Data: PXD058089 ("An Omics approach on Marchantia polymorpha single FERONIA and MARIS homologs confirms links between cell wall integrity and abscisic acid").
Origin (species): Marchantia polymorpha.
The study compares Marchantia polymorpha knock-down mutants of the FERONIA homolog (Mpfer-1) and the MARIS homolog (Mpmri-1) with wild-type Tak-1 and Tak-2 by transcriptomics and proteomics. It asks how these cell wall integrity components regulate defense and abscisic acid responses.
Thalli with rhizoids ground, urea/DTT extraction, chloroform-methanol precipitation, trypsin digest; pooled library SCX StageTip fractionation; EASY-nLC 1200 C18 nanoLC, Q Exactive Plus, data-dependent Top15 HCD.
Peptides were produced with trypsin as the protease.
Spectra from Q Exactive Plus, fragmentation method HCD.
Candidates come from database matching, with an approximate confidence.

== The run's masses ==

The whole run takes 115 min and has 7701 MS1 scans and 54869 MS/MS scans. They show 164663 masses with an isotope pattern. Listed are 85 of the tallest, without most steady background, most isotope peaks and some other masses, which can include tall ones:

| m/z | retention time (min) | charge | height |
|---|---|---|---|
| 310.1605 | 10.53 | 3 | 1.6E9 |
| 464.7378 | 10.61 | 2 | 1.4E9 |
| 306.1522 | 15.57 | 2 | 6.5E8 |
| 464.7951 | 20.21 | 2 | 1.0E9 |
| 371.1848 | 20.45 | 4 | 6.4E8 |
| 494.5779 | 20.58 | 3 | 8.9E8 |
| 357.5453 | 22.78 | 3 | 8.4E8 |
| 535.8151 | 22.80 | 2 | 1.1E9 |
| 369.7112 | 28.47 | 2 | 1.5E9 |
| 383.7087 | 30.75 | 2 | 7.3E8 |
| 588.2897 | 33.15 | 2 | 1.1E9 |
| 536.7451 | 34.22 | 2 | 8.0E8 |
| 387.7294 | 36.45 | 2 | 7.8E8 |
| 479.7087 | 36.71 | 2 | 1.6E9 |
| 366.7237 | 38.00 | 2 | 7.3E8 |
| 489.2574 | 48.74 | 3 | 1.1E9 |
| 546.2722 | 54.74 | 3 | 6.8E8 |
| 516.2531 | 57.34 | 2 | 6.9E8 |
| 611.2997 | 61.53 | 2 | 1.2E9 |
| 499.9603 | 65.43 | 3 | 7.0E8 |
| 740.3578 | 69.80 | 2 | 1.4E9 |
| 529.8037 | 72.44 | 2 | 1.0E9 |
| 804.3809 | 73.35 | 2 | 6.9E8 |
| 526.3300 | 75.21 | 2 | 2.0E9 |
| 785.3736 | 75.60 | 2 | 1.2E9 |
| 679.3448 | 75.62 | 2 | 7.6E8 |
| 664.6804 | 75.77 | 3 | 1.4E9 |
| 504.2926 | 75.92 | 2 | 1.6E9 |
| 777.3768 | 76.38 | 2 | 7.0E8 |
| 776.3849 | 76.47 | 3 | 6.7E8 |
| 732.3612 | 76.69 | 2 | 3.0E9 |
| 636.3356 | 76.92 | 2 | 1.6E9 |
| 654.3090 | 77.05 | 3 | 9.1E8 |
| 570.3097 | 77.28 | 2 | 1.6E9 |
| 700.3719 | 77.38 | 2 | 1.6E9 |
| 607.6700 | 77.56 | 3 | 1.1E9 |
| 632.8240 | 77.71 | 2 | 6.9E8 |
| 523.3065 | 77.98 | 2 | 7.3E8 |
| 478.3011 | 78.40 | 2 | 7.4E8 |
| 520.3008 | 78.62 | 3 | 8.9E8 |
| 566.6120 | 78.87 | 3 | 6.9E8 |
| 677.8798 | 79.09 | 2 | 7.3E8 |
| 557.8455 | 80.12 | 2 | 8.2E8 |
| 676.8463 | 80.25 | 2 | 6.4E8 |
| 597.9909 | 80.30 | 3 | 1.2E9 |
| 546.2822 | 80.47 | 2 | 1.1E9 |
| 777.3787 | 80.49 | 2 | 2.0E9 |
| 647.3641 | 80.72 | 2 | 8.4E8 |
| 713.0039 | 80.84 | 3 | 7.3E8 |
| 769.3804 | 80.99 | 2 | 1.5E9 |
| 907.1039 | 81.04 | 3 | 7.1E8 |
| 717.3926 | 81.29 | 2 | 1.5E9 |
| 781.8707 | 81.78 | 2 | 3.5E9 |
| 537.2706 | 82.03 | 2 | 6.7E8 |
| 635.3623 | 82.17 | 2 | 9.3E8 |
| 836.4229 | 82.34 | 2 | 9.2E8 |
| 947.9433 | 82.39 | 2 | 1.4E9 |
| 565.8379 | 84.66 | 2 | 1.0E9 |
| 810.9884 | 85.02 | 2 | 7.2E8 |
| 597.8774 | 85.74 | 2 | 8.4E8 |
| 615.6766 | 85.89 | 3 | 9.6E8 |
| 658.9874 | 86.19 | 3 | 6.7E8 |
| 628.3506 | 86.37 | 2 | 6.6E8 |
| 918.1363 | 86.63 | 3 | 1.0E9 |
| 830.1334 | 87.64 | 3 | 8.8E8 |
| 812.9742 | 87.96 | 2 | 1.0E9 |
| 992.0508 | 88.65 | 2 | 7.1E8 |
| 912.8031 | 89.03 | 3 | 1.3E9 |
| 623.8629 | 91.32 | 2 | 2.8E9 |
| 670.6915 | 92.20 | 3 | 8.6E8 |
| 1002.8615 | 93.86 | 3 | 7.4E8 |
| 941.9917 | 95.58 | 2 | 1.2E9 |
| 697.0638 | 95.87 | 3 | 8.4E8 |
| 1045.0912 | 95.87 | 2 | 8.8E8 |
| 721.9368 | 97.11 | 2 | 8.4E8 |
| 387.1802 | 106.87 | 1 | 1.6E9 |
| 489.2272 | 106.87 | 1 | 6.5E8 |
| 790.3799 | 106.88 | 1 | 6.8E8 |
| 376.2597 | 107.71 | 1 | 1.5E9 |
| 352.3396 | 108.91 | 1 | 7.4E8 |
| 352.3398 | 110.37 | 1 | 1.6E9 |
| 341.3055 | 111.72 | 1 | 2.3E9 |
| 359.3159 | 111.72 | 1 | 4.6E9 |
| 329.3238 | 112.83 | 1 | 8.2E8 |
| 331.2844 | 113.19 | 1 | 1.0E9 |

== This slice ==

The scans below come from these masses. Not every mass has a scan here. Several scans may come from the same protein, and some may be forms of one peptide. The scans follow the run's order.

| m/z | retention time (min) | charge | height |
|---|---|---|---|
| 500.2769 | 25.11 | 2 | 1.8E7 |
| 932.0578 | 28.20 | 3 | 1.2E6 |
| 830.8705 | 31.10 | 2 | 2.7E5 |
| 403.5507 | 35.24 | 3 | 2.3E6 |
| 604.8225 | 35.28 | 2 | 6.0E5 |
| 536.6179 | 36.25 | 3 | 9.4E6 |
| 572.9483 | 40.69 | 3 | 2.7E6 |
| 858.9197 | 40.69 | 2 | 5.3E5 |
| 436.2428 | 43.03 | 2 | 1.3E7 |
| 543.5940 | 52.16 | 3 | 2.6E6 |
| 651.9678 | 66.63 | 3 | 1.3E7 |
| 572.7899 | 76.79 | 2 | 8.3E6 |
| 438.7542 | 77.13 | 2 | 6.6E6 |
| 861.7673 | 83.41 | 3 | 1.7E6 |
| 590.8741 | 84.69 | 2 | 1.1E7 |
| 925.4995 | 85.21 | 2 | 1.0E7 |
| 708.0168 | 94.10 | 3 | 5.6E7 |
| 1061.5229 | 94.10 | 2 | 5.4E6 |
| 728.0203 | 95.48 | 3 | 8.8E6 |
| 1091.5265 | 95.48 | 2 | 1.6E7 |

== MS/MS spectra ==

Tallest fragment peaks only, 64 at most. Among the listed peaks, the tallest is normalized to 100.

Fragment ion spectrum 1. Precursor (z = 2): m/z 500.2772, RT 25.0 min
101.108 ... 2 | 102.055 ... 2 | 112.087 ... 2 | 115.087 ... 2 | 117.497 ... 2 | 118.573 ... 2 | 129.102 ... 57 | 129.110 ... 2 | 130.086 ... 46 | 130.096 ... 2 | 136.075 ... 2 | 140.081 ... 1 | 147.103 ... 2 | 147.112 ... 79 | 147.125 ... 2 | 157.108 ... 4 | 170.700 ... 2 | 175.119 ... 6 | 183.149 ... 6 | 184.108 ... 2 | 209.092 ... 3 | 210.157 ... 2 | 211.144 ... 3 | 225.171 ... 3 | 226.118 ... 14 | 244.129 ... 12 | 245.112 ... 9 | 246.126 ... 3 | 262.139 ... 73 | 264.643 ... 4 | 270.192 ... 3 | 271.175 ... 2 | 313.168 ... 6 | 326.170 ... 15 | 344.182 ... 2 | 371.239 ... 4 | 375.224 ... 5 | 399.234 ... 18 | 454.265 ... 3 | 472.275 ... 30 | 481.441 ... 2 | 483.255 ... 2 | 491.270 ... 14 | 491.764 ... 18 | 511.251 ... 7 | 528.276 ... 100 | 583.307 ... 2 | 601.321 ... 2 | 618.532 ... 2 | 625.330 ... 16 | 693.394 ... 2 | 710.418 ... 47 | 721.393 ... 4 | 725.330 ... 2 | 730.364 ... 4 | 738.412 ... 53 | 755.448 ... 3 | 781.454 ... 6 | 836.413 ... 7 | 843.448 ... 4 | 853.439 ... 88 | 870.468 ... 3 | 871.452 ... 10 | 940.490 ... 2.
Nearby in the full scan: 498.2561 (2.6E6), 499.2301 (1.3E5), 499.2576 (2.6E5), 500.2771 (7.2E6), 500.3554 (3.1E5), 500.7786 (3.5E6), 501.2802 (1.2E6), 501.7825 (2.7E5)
Likeliest peptide: RIEEPLDK (prob. 99%)
Ions assigned:
147.112,y1
262.139,y2
375.224,y3
472.275,y4
601.321,y5
730.364,y6
843.448,y7
270.192,b2
399.234,b3
528.276,b4
264.643,b4²⁺
625.330,b5
313.168,b5²⁺
738.412,b6
853.439,b7
129.102,y1-H2O
130.086,y1-NH3
244.129,y2-H2O
245.112,y2-NH3
454.265,y4-H2O
583.307,y5-H2O
511.251,b4-NH3
721.393,b6-NH3
836.413,b7-NH3
371.239,a3
710.418,a6
491.270,p-H2O²⁺
491.764,p-NH3²⁺
183.149,internal PL-CO
211.144,internal PL
326.170,internal PLD
101.108,immonium K
102.055,immonium E
112.087,immonium R-NH3

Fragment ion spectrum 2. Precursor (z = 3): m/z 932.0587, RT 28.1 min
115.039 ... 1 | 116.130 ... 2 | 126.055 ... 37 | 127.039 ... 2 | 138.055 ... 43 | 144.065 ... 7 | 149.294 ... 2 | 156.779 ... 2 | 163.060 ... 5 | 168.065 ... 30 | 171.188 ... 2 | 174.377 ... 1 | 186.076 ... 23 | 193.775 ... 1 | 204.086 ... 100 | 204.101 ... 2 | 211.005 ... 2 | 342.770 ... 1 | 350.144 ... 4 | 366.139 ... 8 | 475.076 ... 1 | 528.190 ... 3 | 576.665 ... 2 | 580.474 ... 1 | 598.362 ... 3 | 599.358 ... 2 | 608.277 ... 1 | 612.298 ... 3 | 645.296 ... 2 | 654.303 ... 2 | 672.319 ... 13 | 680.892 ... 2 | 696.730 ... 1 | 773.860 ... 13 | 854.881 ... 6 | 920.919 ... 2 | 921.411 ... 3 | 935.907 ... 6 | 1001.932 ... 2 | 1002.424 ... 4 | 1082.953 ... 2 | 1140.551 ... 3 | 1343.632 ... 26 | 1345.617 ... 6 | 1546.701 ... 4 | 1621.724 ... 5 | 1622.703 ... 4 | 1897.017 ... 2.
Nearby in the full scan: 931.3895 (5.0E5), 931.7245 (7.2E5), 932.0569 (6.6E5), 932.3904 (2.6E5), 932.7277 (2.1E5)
Likeliest peptide: no peptide assigned

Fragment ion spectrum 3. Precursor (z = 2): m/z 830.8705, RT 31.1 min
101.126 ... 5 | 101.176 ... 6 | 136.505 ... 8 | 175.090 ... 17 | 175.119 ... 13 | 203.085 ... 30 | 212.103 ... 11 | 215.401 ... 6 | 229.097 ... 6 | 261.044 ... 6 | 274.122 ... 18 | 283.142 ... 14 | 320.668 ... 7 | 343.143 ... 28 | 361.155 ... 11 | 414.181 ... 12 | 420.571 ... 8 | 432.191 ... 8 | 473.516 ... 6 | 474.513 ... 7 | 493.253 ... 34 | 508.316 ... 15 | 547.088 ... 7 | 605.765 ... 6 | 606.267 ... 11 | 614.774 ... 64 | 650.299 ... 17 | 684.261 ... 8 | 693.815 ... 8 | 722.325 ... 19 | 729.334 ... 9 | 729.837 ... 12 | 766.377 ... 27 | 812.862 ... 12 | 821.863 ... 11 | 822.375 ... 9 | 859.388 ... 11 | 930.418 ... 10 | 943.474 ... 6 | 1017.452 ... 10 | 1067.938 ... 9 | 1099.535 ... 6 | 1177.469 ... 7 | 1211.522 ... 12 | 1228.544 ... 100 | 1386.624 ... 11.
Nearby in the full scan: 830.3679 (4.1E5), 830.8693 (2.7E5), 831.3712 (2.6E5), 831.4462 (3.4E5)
Likeliest peptide: AMASAPNSAHNDGFNR picked at isotope +1 (prob. 99%)
Ions assigned:
175.119,y1
493.253,y4
722.325,y6
859.388,y7
930.418,y8
1017.452,y9
1228.544,y11
614.774,y11²⁺
650.299,y12²⁺
1386.624,y13
693.815,y13²⁺
729.334,y14²⁺
203.085,b2
274.122,b3
361.155,b4
432.191,b5
1211.522,y11-NH3
605.765,y11-H2O²⁺
606.267,y11-NH3²⁺
343.143,b4-H2O
414.181,b5-H2O
175.090,a2
821.863,p-NH3²⁺
212.103,internal PN
283.142,internal APN
729.837,y14²⁺ iso1

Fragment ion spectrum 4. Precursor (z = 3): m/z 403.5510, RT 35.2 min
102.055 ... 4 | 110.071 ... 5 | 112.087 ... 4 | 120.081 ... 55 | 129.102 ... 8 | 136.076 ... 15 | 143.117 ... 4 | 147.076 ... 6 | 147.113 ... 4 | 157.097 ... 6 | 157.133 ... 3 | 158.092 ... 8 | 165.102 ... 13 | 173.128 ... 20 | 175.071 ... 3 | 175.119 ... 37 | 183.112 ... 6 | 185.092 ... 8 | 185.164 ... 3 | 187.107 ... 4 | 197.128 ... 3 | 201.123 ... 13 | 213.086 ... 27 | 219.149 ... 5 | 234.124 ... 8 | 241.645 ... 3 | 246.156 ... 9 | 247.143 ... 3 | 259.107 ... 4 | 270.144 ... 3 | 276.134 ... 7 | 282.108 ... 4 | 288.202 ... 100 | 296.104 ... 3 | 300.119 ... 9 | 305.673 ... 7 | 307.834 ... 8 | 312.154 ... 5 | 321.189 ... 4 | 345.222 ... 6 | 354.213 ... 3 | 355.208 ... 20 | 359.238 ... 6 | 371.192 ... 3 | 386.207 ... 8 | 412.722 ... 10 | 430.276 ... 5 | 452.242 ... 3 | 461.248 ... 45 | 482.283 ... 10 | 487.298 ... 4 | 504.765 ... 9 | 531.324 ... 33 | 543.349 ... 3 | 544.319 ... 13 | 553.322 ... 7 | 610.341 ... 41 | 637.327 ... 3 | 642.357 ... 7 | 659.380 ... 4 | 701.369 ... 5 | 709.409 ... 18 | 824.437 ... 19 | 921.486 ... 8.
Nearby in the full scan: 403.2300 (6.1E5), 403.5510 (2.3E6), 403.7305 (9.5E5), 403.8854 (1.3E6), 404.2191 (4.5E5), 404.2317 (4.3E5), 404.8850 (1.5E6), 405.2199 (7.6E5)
Likeliest peptide: ISSPDVGAHVAR (prob. 99%)
Ions assigned:
175.119,y1
246.156,y2
345.222,y3
482.283,y4
241.645,y4²⁺
553.322,y5
610.341,y6
305.673,y6²⁺
709.409,y7
355.208,y7²⁺
824.437,y8
412.722,y8²⁺
921.486,y9
461.248,y9²⁺
307.834,y9³⁺
504.765,y10²⁺
201.123,b2
158.092,y1-NH3
452.242,y9-H2O²⁺
183.112,b2-H2O
270.144,b3-H2O
173.128,a2
129.102,internal VG-CO
147.076,internal SS-CO
157.097,internal VG
175.071,internal SS
185.092,internal SP
213.086,internal PD
282.108,internal SPD-H2O
300.119,internal SPD
312.154,internal PDV
110.071,immonium H
112.087,immonium R-NH3

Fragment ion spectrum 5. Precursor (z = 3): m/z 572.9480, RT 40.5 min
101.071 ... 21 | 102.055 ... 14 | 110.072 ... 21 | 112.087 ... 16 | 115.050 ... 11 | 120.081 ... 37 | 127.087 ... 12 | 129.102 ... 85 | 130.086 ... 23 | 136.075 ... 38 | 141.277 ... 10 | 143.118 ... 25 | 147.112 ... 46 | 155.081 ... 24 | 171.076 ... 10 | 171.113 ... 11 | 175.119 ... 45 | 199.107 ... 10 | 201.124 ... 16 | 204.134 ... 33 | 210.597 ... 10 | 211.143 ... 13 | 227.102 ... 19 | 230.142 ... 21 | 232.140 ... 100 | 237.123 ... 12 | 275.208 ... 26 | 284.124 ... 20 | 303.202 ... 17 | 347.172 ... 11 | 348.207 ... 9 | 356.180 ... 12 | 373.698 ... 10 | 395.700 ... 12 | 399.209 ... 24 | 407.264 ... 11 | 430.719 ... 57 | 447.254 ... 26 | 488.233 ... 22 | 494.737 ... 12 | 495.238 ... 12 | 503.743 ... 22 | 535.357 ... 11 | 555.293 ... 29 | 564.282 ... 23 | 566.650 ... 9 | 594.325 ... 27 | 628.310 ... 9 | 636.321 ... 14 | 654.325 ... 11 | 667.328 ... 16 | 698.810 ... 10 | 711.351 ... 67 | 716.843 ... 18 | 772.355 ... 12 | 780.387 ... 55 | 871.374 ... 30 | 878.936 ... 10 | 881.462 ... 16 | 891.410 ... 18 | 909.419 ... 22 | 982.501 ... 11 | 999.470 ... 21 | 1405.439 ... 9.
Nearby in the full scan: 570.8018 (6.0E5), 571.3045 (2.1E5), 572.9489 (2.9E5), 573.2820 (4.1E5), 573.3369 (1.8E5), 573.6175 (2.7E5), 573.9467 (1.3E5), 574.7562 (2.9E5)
Likeliest peptide: GGQRPGTGPEGEFGSVGK (prob. 99%)
Ions assigned:
147.112,y1
204.134,y2
303.202,y3
447.254,y5
594.325,y6
780.387,y8
503.743,y10²⁺
115.050,b2
399.209,b4
654.325,b7
711.351,b8
356.180,b8²⁺
129.102,y1-H2O
130.086,y1-NH3
891.410,y9-H2O
494.737,y10-H2O²⁺
636.321,b7-H2O
347.172,b8-H2O²⁺
395.700,b9-H2O²⁺
698.810,b15-H2O²⁺
284.124,internal GPE
101.071,immonium Q
102.055,immonium E
112.087,immonium R-NH3
120.081,immonium F
495.238,y10-H2O²⁺ iso1

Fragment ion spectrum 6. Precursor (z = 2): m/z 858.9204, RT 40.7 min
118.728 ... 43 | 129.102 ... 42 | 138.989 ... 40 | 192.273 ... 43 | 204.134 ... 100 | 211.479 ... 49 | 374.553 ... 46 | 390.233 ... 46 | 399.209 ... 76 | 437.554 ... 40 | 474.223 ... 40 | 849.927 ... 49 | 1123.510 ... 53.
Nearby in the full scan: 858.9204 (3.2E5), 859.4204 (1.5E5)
Likeliest peptide: GGQRPGTGPEGEFGSVGK (prob. 60%)
Ions assigned:
204.134,y2
390.233,y4
399.209,b4
1123.510,b12
129.102,y1-H2O
849.927,p-H2O²⁺

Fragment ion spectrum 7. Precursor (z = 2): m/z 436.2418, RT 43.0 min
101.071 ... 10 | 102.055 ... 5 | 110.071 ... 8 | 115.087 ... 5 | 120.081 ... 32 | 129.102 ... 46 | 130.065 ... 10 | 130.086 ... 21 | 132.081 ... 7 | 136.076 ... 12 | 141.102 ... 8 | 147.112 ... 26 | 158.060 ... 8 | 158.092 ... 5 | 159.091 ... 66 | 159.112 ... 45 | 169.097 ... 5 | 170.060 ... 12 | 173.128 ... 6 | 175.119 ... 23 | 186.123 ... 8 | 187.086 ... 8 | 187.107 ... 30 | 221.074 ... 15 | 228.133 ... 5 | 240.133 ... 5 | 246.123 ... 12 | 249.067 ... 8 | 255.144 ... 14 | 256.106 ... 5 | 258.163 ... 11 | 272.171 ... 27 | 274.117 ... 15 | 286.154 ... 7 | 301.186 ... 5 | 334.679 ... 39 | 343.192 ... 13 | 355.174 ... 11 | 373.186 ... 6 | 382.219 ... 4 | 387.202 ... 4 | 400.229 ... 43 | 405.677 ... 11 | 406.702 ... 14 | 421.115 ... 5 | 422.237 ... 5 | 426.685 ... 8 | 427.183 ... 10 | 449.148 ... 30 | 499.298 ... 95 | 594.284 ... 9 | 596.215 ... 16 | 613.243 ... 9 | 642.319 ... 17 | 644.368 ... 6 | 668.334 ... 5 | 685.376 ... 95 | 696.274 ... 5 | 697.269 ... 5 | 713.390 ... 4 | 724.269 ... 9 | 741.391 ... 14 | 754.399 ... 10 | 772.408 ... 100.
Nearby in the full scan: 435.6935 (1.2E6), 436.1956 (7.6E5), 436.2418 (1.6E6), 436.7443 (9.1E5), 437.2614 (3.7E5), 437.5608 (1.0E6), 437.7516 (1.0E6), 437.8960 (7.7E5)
Likeliest peptide: VSWVQPR (prob. 99%)
Ions assigned:
175.119,y1
272.171,y2
400.229,y3
499.298,y4
685.376,y5
343.192,y5²⁺
772.408,y6
187.107,b2
373.186,b3
158.092,y1-NH3
255.144,y2-NH3
382.219,y3-H2O
334.679,y5-NH3²⁺
754.399,y6-H2O
169.097,b2-H2O
355.174,b3-H2O
159.112,a2
228.133,internal VQ
246.123,internal SW-CO
256.106,internal SW-H2O
274.117,internal SW
286.154,internal WV
101.071,immonium Q
159.091,immonium W

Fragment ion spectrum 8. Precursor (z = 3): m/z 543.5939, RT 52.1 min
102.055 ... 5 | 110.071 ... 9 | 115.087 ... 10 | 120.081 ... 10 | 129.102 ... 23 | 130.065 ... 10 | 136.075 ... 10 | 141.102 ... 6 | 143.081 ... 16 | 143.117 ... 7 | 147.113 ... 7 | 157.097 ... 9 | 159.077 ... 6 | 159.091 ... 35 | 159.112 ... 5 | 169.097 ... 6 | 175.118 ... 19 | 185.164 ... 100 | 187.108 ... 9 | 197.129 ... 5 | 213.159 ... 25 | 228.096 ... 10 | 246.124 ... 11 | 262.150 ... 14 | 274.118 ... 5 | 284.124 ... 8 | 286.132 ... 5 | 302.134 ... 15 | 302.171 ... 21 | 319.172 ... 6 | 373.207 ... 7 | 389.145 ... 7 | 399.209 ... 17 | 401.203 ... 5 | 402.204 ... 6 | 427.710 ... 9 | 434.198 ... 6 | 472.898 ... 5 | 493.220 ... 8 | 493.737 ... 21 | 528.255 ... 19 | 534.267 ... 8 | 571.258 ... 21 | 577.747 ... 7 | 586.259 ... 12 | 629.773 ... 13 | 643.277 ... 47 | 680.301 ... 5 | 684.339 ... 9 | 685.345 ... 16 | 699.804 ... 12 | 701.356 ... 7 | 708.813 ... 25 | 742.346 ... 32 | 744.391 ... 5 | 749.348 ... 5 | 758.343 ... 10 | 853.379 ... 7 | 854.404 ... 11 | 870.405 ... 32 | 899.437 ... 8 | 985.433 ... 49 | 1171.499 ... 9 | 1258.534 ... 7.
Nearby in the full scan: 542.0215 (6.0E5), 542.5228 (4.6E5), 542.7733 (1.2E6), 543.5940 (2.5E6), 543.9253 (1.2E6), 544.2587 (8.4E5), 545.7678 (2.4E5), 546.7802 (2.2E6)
Likeliest peptide: IVGTSWDQVDEHSR (prob. 99%)
Ions assigned:
175.118,y1
262.150,y2
399.209,y3
528.255,y4
643.277,y5
742.346,y6
870.405,y7
985.433,y8
493.220,y8²⁺
1171.499,y9
586.259,y9²⁺
1258.534,y10
629.773,y10²⁺
680.301,y11²⁺
708.813,y12²⁺
758.343,y13²⁺
213.159,b2
853.379,y7-NH3
577.747,y9-NH3²⁺
699.804,y12-H2O²⁺
185.164,a2
129.102,internal VG-CO
157.097,internal VG
159.077,internal GT
246.124,internal SW-CO
274.118,internal SW
389.145,internal SWD
102.055,immonium E
110.071,immonium H
159.091,immonium W

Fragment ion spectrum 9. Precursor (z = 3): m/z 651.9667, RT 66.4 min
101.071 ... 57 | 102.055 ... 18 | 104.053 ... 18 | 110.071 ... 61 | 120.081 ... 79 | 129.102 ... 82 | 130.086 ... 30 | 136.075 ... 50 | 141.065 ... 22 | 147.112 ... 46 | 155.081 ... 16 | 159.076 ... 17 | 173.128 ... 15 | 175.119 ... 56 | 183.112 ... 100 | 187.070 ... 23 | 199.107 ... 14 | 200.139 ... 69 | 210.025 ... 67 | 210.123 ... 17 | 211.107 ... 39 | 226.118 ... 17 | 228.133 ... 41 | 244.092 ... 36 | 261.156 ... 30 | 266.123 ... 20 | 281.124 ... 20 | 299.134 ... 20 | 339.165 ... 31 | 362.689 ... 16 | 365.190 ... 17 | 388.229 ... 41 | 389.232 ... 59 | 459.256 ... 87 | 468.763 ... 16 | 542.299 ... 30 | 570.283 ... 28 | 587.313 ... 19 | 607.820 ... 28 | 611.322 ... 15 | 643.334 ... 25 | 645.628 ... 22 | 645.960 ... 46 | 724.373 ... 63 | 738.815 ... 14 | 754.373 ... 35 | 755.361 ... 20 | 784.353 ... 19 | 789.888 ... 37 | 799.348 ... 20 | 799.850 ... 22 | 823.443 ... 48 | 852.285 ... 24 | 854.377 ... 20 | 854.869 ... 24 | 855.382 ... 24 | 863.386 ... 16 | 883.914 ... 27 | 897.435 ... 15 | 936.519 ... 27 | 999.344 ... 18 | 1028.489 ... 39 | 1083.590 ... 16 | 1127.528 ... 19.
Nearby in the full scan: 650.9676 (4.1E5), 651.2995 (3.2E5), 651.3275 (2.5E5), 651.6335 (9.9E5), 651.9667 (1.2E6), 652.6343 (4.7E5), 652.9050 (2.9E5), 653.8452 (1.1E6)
Likeliest peptide: ADGMAGVSHVMIDEVHER picked at isotope +1 (prob. 85%)
Ions assigned:
175.119,y1
784.353,y6
897.435,y7
1028.489,y8
754.373,y13²⁺
789.888,y14²⁺
883.914,y16²⁺
187.070,b2
244.092,b3
159.076,a2
645.628,p-H2O³⁺
645.960,p-NH3³⁺
228.133,internal AGV
102.055,immonium E
104.053,immonium M
110.071,immonium H

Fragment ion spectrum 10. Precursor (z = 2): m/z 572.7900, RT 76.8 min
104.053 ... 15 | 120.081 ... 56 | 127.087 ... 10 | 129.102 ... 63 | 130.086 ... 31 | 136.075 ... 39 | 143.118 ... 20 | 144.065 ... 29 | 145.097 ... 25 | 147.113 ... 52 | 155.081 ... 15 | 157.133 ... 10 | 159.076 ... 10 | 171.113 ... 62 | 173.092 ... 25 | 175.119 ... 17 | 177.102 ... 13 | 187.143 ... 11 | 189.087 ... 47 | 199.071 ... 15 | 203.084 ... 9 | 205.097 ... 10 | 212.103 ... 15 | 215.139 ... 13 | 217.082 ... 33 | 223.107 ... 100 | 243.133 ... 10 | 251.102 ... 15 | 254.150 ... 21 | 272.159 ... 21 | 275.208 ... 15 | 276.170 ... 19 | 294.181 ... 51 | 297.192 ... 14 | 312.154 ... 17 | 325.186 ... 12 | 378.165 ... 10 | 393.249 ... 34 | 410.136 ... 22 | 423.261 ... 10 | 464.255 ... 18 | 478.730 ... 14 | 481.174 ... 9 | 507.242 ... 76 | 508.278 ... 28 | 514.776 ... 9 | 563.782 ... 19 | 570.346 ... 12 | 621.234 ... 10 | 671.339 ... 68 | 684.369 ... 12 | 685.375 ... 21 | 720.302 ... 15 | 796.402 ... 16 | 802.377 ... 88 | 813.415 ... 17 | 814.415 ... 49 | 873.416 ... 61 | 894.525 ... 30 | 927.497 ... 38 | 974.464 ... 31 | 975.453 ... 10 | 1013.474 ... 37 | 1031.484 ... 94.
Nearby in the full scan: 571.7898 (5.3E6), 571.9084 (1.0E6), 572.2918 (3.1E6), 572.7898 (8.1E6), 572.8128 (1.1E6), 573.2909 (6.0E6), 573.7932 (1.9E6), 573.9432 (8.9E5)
Likeliest peptide: IGTAMYDVFK (prob. 99%)
Ions assigned:
147.113,y1
294.181,y2
393.249,y3
508.278,y4
671.339,y5
802.377,y6
873.416,y7
974.464,y8
1031.484,y9
171.113,b2
272.159,b3
129.102,y1-H2O
130.086,y1-NH3
276.170,y2-H2O
478.730,y8-H2O²⁺
1013.474,y9-H2O
507.242,y9-H2O²⁺
254.150,b3-H2O
325.186,b4-H2O
143.118,a2
563.782,p-H2O²⁺
145.097,internal TA-CO
155.081,internal TA-H2O
159.076,internal GT
173.092,internal TA
203.084,internal AM
378.165,internal YDV
410.136,internal MYD
481.174,internal AMYD
104.053,immonium M
120.081,immonium F
136.075,immonium Y

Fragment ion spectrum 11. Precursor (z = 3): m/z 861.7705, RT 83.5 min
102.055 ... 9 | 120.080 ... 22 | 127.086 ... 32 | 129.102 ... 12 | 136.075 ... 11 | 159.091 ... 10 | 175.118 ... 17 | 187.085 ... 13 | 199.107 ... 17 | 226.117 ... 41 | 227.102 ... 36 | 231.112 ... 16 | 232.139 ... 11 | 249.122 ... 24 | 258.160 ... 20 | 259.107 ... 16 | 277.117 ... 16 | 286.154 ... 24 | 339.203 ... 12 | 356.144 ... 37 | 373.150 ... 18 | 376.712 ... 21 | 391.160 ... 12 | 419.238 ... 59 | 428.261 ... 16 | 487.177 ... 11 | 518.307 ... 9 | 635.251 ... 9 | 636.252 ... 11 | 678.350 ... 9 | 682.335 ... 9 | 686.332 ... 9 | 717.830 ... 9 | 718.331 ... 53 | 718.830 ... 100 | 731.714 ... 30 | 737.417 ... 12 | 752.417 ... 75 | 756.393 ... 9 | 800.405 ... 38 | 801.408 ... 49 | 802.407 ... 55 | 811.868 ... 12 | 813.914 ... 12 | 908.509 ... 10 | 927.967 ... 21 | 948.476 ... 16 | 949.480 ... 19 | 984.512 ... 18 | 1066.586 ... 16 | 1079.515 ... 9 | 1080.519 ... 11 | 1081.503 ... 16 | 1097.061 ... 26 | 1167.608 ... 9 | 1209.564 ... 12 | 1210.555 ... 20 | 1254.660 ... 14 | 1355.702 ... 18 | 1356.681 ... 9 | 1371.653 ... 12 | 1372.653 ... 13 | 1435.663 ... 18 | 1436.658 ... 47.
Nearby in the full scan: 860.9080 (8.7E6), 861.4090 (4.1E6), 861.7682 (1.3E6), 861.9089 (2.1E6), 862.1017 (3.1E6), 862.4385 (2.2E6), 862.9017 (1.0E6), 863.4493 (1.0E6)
Likeliest peptide: EFNPQIEVDGVTSTGTGVPHVPFR (prob. 99%)
Ions assigned:
175.118,y1
419.238,y3
518.307,y4
752.417,y6
376.712,y6²⁺
908.509,y8
1254.660,y12
1355.702,y13
678.350,y13²⁺
756.393,y15²⁺
813.914,y16²⁺
927.967,y18²⁺
984.512,y19²⁺
1097.061,y21²⁺
731.714,y21³⁺
277.117,b2
391.160,b3
259.107,b2-H2O
373.150,b3-H2O
102.055,a1
249.122,a2
339.203,internal PQI
682.335,internal PQIEVD
120.080,immonium F

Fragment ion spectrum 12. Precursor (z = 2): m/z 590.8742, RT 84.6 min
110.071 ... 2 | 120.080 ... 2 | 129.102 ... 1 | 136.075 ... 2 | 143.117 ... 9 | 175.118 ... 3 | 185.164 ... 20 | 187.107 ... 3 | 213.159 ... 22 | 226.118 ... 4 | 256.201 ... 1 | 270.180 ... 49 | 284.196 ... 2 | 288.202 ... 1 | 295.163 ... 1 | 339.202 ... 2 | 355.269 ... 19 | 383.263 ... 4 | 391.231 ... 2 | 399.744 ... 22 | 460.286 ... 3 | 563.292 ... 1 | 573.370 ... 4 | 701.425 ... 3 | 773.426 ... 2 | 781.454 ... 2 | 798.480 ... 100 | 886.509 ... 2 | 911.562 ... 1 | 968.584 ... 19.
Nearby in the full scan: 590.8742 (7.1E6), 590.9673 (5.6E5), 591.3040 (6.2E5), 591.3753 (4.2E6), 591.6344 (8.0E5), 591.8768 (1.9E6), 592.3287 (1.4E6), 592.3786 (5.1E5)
Likeliest peptide: VLGIPQITALR (prob. 99%)
Ions assigned:
175.118,y1
288.202,y2
460.286,y4
573.370,y5
701.425,y6
798.480,y7
399.744,y7²⁺
911.562,y8
968.584,y9
213.159,b2
270.180,b3
383.263,b4
781.454,y7-NH3
391.231,y7-NH3²⁺
185.164,a2
355.269,a4
226.118,internal PQ
284.196,internal LGI
339.202,internal IPQ

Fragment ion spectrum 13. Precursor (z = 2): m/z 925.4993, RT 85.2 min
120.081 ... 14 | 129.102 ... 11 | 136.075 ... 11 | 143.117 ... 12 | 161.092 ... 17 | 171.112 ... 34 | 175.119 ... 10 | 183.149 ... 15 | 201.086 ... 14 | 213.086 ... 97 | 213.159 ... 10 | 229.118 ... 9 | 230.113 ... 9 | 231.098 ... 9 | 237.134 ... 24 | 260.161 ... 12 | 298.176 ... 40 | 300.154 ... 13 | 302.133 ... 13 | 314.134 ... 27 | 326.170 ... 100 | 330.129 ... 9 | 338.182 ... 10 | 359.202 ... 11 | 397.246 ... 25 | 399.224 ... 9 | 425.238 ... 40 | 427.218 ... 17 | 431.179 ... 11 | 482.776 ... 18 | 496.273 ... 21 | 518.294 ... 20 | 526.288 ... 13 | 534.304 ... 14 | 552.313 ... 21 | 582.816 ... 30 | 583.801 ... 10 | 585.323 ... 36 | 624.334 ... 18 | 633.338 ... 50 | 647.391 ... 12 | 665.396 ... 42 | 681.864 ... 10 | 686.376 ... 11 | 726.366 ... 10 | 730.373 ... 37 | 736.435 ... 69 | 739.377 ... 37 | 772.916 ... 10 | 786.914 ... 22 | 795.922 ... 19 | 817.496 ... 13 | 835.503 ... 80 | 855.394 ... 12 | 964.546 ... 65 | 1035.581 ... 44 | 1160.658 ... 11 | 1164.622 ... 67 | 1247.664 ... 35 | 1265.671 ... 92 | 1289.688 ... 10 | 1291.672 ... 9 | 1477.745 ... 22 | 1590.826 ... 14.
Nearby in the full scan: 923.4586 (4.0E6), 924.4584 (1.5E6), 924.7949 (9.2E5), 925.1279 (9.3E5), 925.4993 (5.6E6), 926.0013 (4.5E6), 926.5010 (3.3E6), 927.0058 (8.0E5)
Likeliest peptide: VHTTLLAVEAETPDLVAA (prob. 99%)
Ions assigned:
161.092,y2
260.161,y3
585.323,y6
686.376,y7
237.134,b2
338.182,b3
552.313,b5
665.396,b6
736.435,b7
835.503,b8
964.546,b9
482.776,b9²⁺
1035.581,b10
518.294,b10²⁺
1164.622,b11
582.816,b11²⁺
1265.671,b12
633.338,b12²⁺
681.864,b13²⁺
1477.745,b14
739.377,b14²⁺
1590.826,b15
795.922,b15²⁺
534.304,b5-H2O
647.391,b6-H2O
817.496,b8-H2O
1247.664,b12-H2O
624.334,b12-H2O²⁺
730.373,b14-H2O²⁺
786.914,b15-H2O²⁺
143.117,internal AV-CO
171.112,internal AV
201.086,internal EA
213.086,internal PD
213.159,internal LV
229.118,internal VE
231.098,internal ET
300.154,internal AVE
302.133,internal AET
314.134,internal TPD
326.170,internal PDL
330.129,internal EAE
399.224,internal DLVA
425.238,internal PDLV
427.218,internal TPDL
431.179,internal EAET
496.273,internal PDLVA

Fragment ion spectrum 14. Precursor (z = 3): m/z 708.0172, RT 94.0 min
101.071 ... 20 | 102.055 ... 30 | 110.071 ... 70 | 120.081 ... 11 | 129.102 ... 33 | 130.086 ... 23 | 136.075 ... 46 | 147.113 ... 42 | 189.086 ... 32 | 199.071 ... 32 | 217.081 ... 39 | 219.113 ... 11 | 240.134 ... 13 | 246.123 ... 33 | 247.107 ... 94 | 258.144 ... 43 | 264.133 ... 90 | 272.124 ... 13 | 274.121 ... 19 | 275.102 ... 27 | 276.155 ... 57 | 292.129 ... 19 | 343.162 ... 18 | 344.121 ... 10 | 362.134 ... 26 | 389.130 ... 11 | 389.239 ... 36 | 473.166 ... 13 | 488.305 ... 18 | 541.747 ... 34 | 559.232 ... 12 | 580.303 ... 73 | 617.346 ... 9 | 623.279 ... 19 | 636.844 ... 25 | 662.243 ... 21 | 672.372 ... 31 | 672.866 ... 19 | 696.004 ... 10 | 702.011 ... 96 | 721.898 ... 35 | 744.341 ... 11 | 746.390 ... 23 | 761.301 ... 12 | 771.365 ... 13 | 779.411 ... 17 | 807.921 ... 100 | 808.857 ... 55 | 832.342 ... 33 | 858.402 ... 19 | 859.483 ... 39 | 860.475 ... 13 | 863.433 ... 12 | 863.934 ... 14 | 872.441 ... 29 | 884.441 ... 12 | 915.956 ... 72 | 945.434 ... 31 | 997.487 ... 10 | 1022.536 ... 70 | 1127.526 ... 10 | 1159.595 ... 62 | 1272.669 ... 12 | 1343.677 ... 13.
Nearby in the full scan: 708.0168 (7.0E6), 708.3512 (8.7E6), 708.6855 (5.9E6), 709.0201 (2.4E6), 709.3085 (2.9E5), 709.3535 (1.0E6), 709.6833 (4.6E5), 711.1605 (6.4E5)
Likeliest peptide: QYSEGDVAIHYLEEVIEK (prob. 99%)
Ions assigned:
147.113,y1
276.155,y2
389.239,y3
488.305,y4
617.346,y5
746.390,y6
859.483,y7
1022.536,y8
1159.595,y9
580.303,y9²⁺
1272.669,y10
636.844,y10²⁺
721.898,y12²⁺
779.411,y13²⁺
807.921,y14²⁺
872.441,y15²⁺
915.956,y16²⁺
997.487,y17²⁺
292.129,b2
129.102,y1-H2O
130.086,y1-NH3
258.144,y2-H2O
863.433,y15-H2O²⁺
863.934,y15-NH3²⁺
274.121,b2-H2O
275.102,b2-NH3
362.134,b3-NH3
662.243,b6-H2O
761.301,b7-H2O
832.342,b8-H2O
945.434,b9-H2O
541.747,b10-H2O²⁺
623.279,b11-H2O²⁺
744.341,b13-H2O²⁺
808.857,b14-H2O²⁺
858.402,b15-H2O²⁺
101.071,a1
264.133,a2
702.011,p-H2O³⁺
189.086,internal SE-CO
199.071,internal SE-H2O
217.081,internal SE
272.124,internal GDV
343.162,internal GDVA
389.130,internal SEGD
102.055,immonium E
110.071,immonium H
136.075,immonium Y

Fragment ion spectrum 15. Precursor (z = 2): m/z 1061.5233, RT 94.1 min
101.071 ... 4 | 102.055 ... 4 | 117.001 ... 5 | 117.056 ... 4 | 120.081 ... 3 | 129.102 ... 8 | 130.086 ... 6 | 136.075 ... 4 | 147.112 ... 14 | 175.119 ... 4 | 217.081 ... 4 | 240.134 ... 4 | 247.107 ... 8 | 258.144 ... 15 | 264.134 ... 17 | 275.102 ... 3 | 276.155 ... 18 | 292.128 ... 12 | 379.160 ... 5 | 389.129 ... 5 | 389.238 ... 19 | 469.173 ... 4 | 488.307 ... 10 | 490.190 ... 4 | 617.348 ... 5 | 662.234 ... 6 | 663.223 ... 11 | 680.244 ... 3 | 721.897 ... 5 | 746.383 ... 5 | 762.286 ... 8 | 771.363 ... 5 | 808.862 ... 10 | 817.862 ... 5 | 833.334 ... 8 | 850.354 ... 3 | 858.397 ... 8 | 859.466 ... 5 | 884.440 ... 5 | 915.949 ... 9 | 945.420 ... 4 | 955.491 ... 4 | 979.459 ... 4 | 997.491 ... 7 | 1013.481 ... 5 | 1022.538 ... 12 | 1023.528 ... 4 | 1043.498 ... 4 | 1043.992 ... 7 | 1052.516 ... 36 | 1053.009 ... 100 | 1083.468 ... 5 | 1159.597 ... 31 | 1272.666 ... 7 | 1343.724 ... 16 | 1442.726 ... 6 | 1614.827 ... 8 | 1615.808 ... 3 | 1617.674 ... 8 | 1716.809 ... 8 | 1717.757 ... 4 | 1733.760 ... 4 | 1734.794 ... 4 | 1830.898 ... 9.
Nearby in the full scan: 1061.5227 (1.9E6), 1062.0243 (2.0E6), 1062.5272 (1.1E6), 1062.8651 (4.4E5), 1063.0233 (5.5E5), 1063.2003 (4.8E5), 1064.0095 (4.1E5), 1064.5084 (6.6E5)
Same neutral mass as scan 14, in a different charge state and at about the same time. Recurring here: that scan's y6, y7, y8, y9, y10, y12²⁺, y16²⁺ and y17²⁺.
Likeliest peptide: QYSEGDVAIHYLEEVIEK (prob. 99%)
Ions assigned:
147.112,y1
276.155,y2
389.238,y3
488.307,y4
617.348,y5
746.383,y6
859.466,y7
1022.538,y8
1159.597,y9
1272.666,y10
1343.724,y11
721.897,y12²⁺
1614.827,y14
1830.898,y16
915.949,y16²⁺
997.491,y17²⁺
292.128,b2
379.160,b3
680.244,b6
850.354,b8
817.862,b14²⁺
129.102,y1-H2O
130.086,y1-NH3
258.144,y2-H2O
275.102,b2-NH3
490.190,b4-H2O
662.234,b6-H2O
663.223,b6-NH3
762.286,b7-NH3
833.334,b8-NH3
945.420,b9-H2O
1083.468,b10-NH3
808.862,b14-H2O²⁺
858.397,b15-H2O²⁺
979.459,b17-H2O²⁺
101.071,a1
264.134,a2
1052.516,p-H2O²⁺
1053.009,p-NH3²⁺
217.081,internal SE
389.129,internal SEGD
102.055,immonium E
136.075,immonium Y

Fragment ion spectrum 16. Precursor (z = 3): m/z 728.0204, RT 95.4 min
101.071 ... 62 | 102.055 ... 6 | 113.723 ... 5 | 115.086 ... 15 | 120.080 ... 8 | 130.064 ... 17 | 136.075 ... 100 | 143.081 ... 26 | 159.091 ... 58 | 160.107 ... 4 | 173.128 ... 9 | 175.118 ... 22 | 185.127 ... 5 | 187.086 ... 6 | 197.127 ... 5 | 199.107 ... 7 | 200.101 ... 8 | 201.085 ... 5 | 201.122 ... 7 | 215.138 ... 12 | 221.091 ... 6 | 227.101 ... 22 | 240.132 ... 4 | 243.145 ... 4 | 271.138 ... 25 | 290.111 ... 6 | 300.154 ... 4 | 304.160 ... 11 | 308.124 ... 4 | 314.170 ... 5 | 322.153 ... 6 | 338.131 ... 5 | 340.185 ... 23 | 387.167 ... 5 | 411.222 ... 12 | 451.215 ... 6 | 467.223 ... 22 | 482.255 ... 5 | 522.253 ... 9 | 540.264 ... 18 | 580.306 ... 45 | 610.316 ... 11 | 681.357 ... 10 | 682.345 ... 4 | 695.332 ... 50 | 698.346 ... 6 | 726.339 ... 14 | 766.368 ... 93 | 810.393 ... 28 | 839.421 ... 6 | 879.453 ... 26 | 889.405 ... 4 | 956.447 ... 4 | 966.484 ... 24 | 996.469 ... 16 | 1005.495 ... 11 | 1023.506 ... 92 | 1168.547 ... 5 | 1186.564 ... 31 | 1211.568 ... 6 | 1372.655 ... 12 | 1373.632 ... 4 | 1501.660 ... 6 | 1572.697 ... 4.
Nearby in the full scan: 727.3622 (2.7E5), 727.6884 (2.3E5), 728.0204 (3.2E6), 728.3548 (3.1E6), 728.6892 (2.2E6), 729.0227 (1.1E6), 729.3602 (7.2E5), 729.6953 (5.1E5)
Likeliest peptide: AAQPELAEWYGSLADLYER (prob. 99%)
Ions assigned:
175.118,y1
304.160,y2
467.223,y3
580.306,y4
695.332,y5
766.368,y6
879.453,y7
966.484,y8
1023.506,y9
1186.564,y10
1372.655,y11
956.447,y16²⁺
143.081,b2
271.138,b3
610.316,b6
681.357,b7
810.393,b8
996.469,b9
1005.495,y9-H2O
1168.547,y10-H2O
115.086,a2
243.145,a3
173.128,internal SL-CO
185.127,internal LA
199.107,internal PE-CO
200.101,internal AQ
201.085,internal AE
201.122,internal SL
221.091,internal YG
227.101,internal PE
290.111,internal YGS-H2O
300.154,internal LAD
308.124,internal YGS
314.170,internal ELA
340.185,internal PEL
387.167,internal AEW
411.222,internal PELA
540.264,internal PELAE
726.339,internal PELAEW
101.071,immonium Q
102.055,immonium E
136.075,immonium Y
159.091,immonium W

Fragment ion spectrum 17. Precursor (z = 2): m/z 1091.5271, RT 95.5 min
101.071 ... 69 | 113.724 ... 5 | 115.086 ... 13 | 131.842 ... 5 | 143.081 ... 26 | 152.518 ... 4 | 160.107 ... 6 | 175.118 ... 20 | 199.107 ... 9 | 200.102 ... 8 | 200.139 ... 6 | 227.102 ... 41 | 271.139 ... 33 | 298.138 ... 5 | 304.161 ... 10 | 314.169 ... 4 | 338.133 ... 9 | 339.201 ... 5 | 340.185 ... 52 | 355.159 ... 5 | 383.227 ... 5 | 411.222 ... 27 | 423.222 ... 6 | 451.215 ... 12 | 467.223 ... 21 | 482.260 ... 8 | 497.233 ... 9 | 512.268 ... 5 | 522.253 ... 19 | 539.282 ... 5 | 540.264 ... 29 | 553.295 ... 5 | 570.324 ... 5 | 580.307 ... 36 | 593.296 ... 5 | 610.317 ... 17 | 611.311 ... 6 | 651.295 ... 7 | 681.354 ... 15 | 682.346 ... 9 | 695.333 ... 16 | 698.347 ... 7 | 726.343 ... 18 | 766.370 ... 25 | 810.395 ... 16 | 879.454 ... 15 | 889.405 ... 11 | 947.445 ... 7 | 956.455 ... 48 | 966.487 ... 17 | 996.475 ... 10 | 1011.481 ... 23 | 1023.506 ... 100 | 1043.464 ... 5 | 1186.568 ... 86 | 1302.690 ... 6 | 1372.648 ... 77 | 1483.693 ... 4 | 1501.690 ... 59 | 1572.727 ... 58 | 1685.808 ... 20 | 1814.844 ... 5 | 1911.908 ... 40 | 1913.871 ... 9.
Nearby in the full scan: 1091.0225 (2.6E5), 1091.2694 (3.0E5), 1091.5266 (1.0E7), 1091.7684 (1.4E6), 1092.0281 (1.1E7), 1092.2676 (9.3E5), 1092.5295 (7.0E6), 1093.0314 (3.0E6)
Same neutral mass as scan 16, at another charge and at about the same time. Shared peaks include scan 16's y5, y6, y7, y8, y9, y10, y11 and y16²⁺.
Likeliest peptide: AAQPELAEWYGSLADLYER (prob. 99%)
Ions assigned:
175.118,y1
304.161,y2
467.223,y3
580.307,y4
695.333,y5
766.370,y6
879.454,y7
966.487,y8
1023.506,y9
1186.568,y10
1372.648,y11
1501.690,y12
1572.727,y13
1685.808,y14
1814.844,y15
1911.908,y16
956.455,y16²⁺
143.081,b2
271.139,b3
497.233,b5
610.317,b6
681.354,b7
810.395,b8
996.475,b9
947.445,y16-H2O²⁺
1011.481,y17-H2O²⁺
593.296,b6-NH3
115.086,a2
199.107,internal PE-CO
200.102,internal AQ
227.102,internal PE
314.169,internal ELA
340.185,internal PEL
355.159,internal QPE
411.222,internal PELA
540.264,internal PELAE
726.343,internal PELAEW
101.071,immonium Q

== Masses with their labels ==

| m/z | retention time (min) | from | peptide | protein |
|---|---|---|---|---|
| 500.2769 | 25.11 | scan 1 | RIEEPLDK | PCI domain-containing protein (A0A176WPN3) |
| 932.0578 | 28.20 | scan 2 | unknown | - |
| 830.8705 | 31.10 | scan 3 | AMASAPNSAHNDGFNR picked at isotope +1 | cyclin-dependent kinase (A0A176WKA8) |
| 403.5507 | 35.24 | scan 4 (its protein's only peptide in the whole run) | ISSPDVGAHVAR | RNA helicase (A0AAF6BKN8) (rests on one peptide) |
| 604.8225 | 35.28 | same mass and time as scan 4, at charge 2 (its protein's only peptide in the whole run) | ISSPDVGAHVAR | RNA helicase (A0AAF6BKN8) (rests on one peptide) |
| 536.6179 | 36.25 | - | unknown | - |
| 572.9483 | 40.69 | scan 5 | GGQRPGTGPEGEFGSVGK | cyclin-dependent kinase (A0A176WKA8) |
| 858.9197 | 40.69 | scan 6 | GGQRPGTGPEGEFGSVGK (uncertain) | cyclin-dependent kinase (A0A176WKA8), if the peptide is right |
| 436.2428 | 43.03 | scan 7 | VSWVQPR | PCI domain-containing protein (A0A176WPN3) |
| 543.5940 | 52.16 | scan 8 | IVGTSWDQVDEHSR | cyclin-dependent kinase (A0A176WKA8) |
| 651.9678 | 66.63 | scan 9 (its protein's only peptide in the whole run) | ADGMAGVSHVMIDEVHER picked at isotope +1 | RNA helicase (A0AAF6BKN8) (rests on one peptide) |
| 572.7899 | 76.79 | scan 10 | IGTAMYDVFK | Succinate--CoA ligase [ADP-forming] subunit alpha, mitochondrial (A0A176W4L5) |
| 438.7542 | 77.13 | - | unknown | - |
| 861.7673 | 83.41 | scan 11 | EFNPQIEVDGVTSTGTGVPHVPFR | cyclin-dependent kinase (A0A176WKA8) |
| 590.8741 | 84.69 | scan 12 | VLGIPQITALR | PCI domain-containing protein (A0A176WPN3) |
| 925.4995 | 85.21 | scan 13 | VHTTLLAVEAETPDLVAA | PCI domain-containing protein (A0A176WPN3) |
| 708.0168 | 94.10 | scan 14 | QYSEGDVAIHYLEEVIEK | PCI domain-containing protein (A0A176WPN3) |
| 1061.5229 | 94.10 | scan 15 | QYSEGDVAIHYLEEVIEK | PCI domain-containing protein (A0A176WPN3) |
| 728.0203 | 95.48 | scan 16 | AAQPELAEWYGSLADLYER | PCI domain-containing protein (A0A176WPN3) |
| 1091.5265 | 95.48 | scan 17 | AAQPELAEWYGSLADLYER | PCI domain-containing protein (A0A176WPN3) |

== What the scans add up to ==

- Scans 1, 7, 12, 13, 14, 15, 16 and 17: 6 peptides of PCI domain-containing protein (AXG93_3472s1100, A0A176WPN3). These scans cover residues 12-30, 85-102, 110-117, 357-374 and 384-401 of its 401 residues.
- Scans 3, 5, 8 and 11: 4 peptides of cyclin-dependent kinase (AXG93_1913s1330, A0A176WKA8). These scans cover residues 333-356, 657-672 and 731-762 of its 1021 residues. Scan 6 may belong here too.
- Scans 4 and 9: 2 peptides of RNA helicase (Mp_5g21170, A0AAF6BKN8). These scans cover residues 449-466 and 930-941 of its 1120 residues.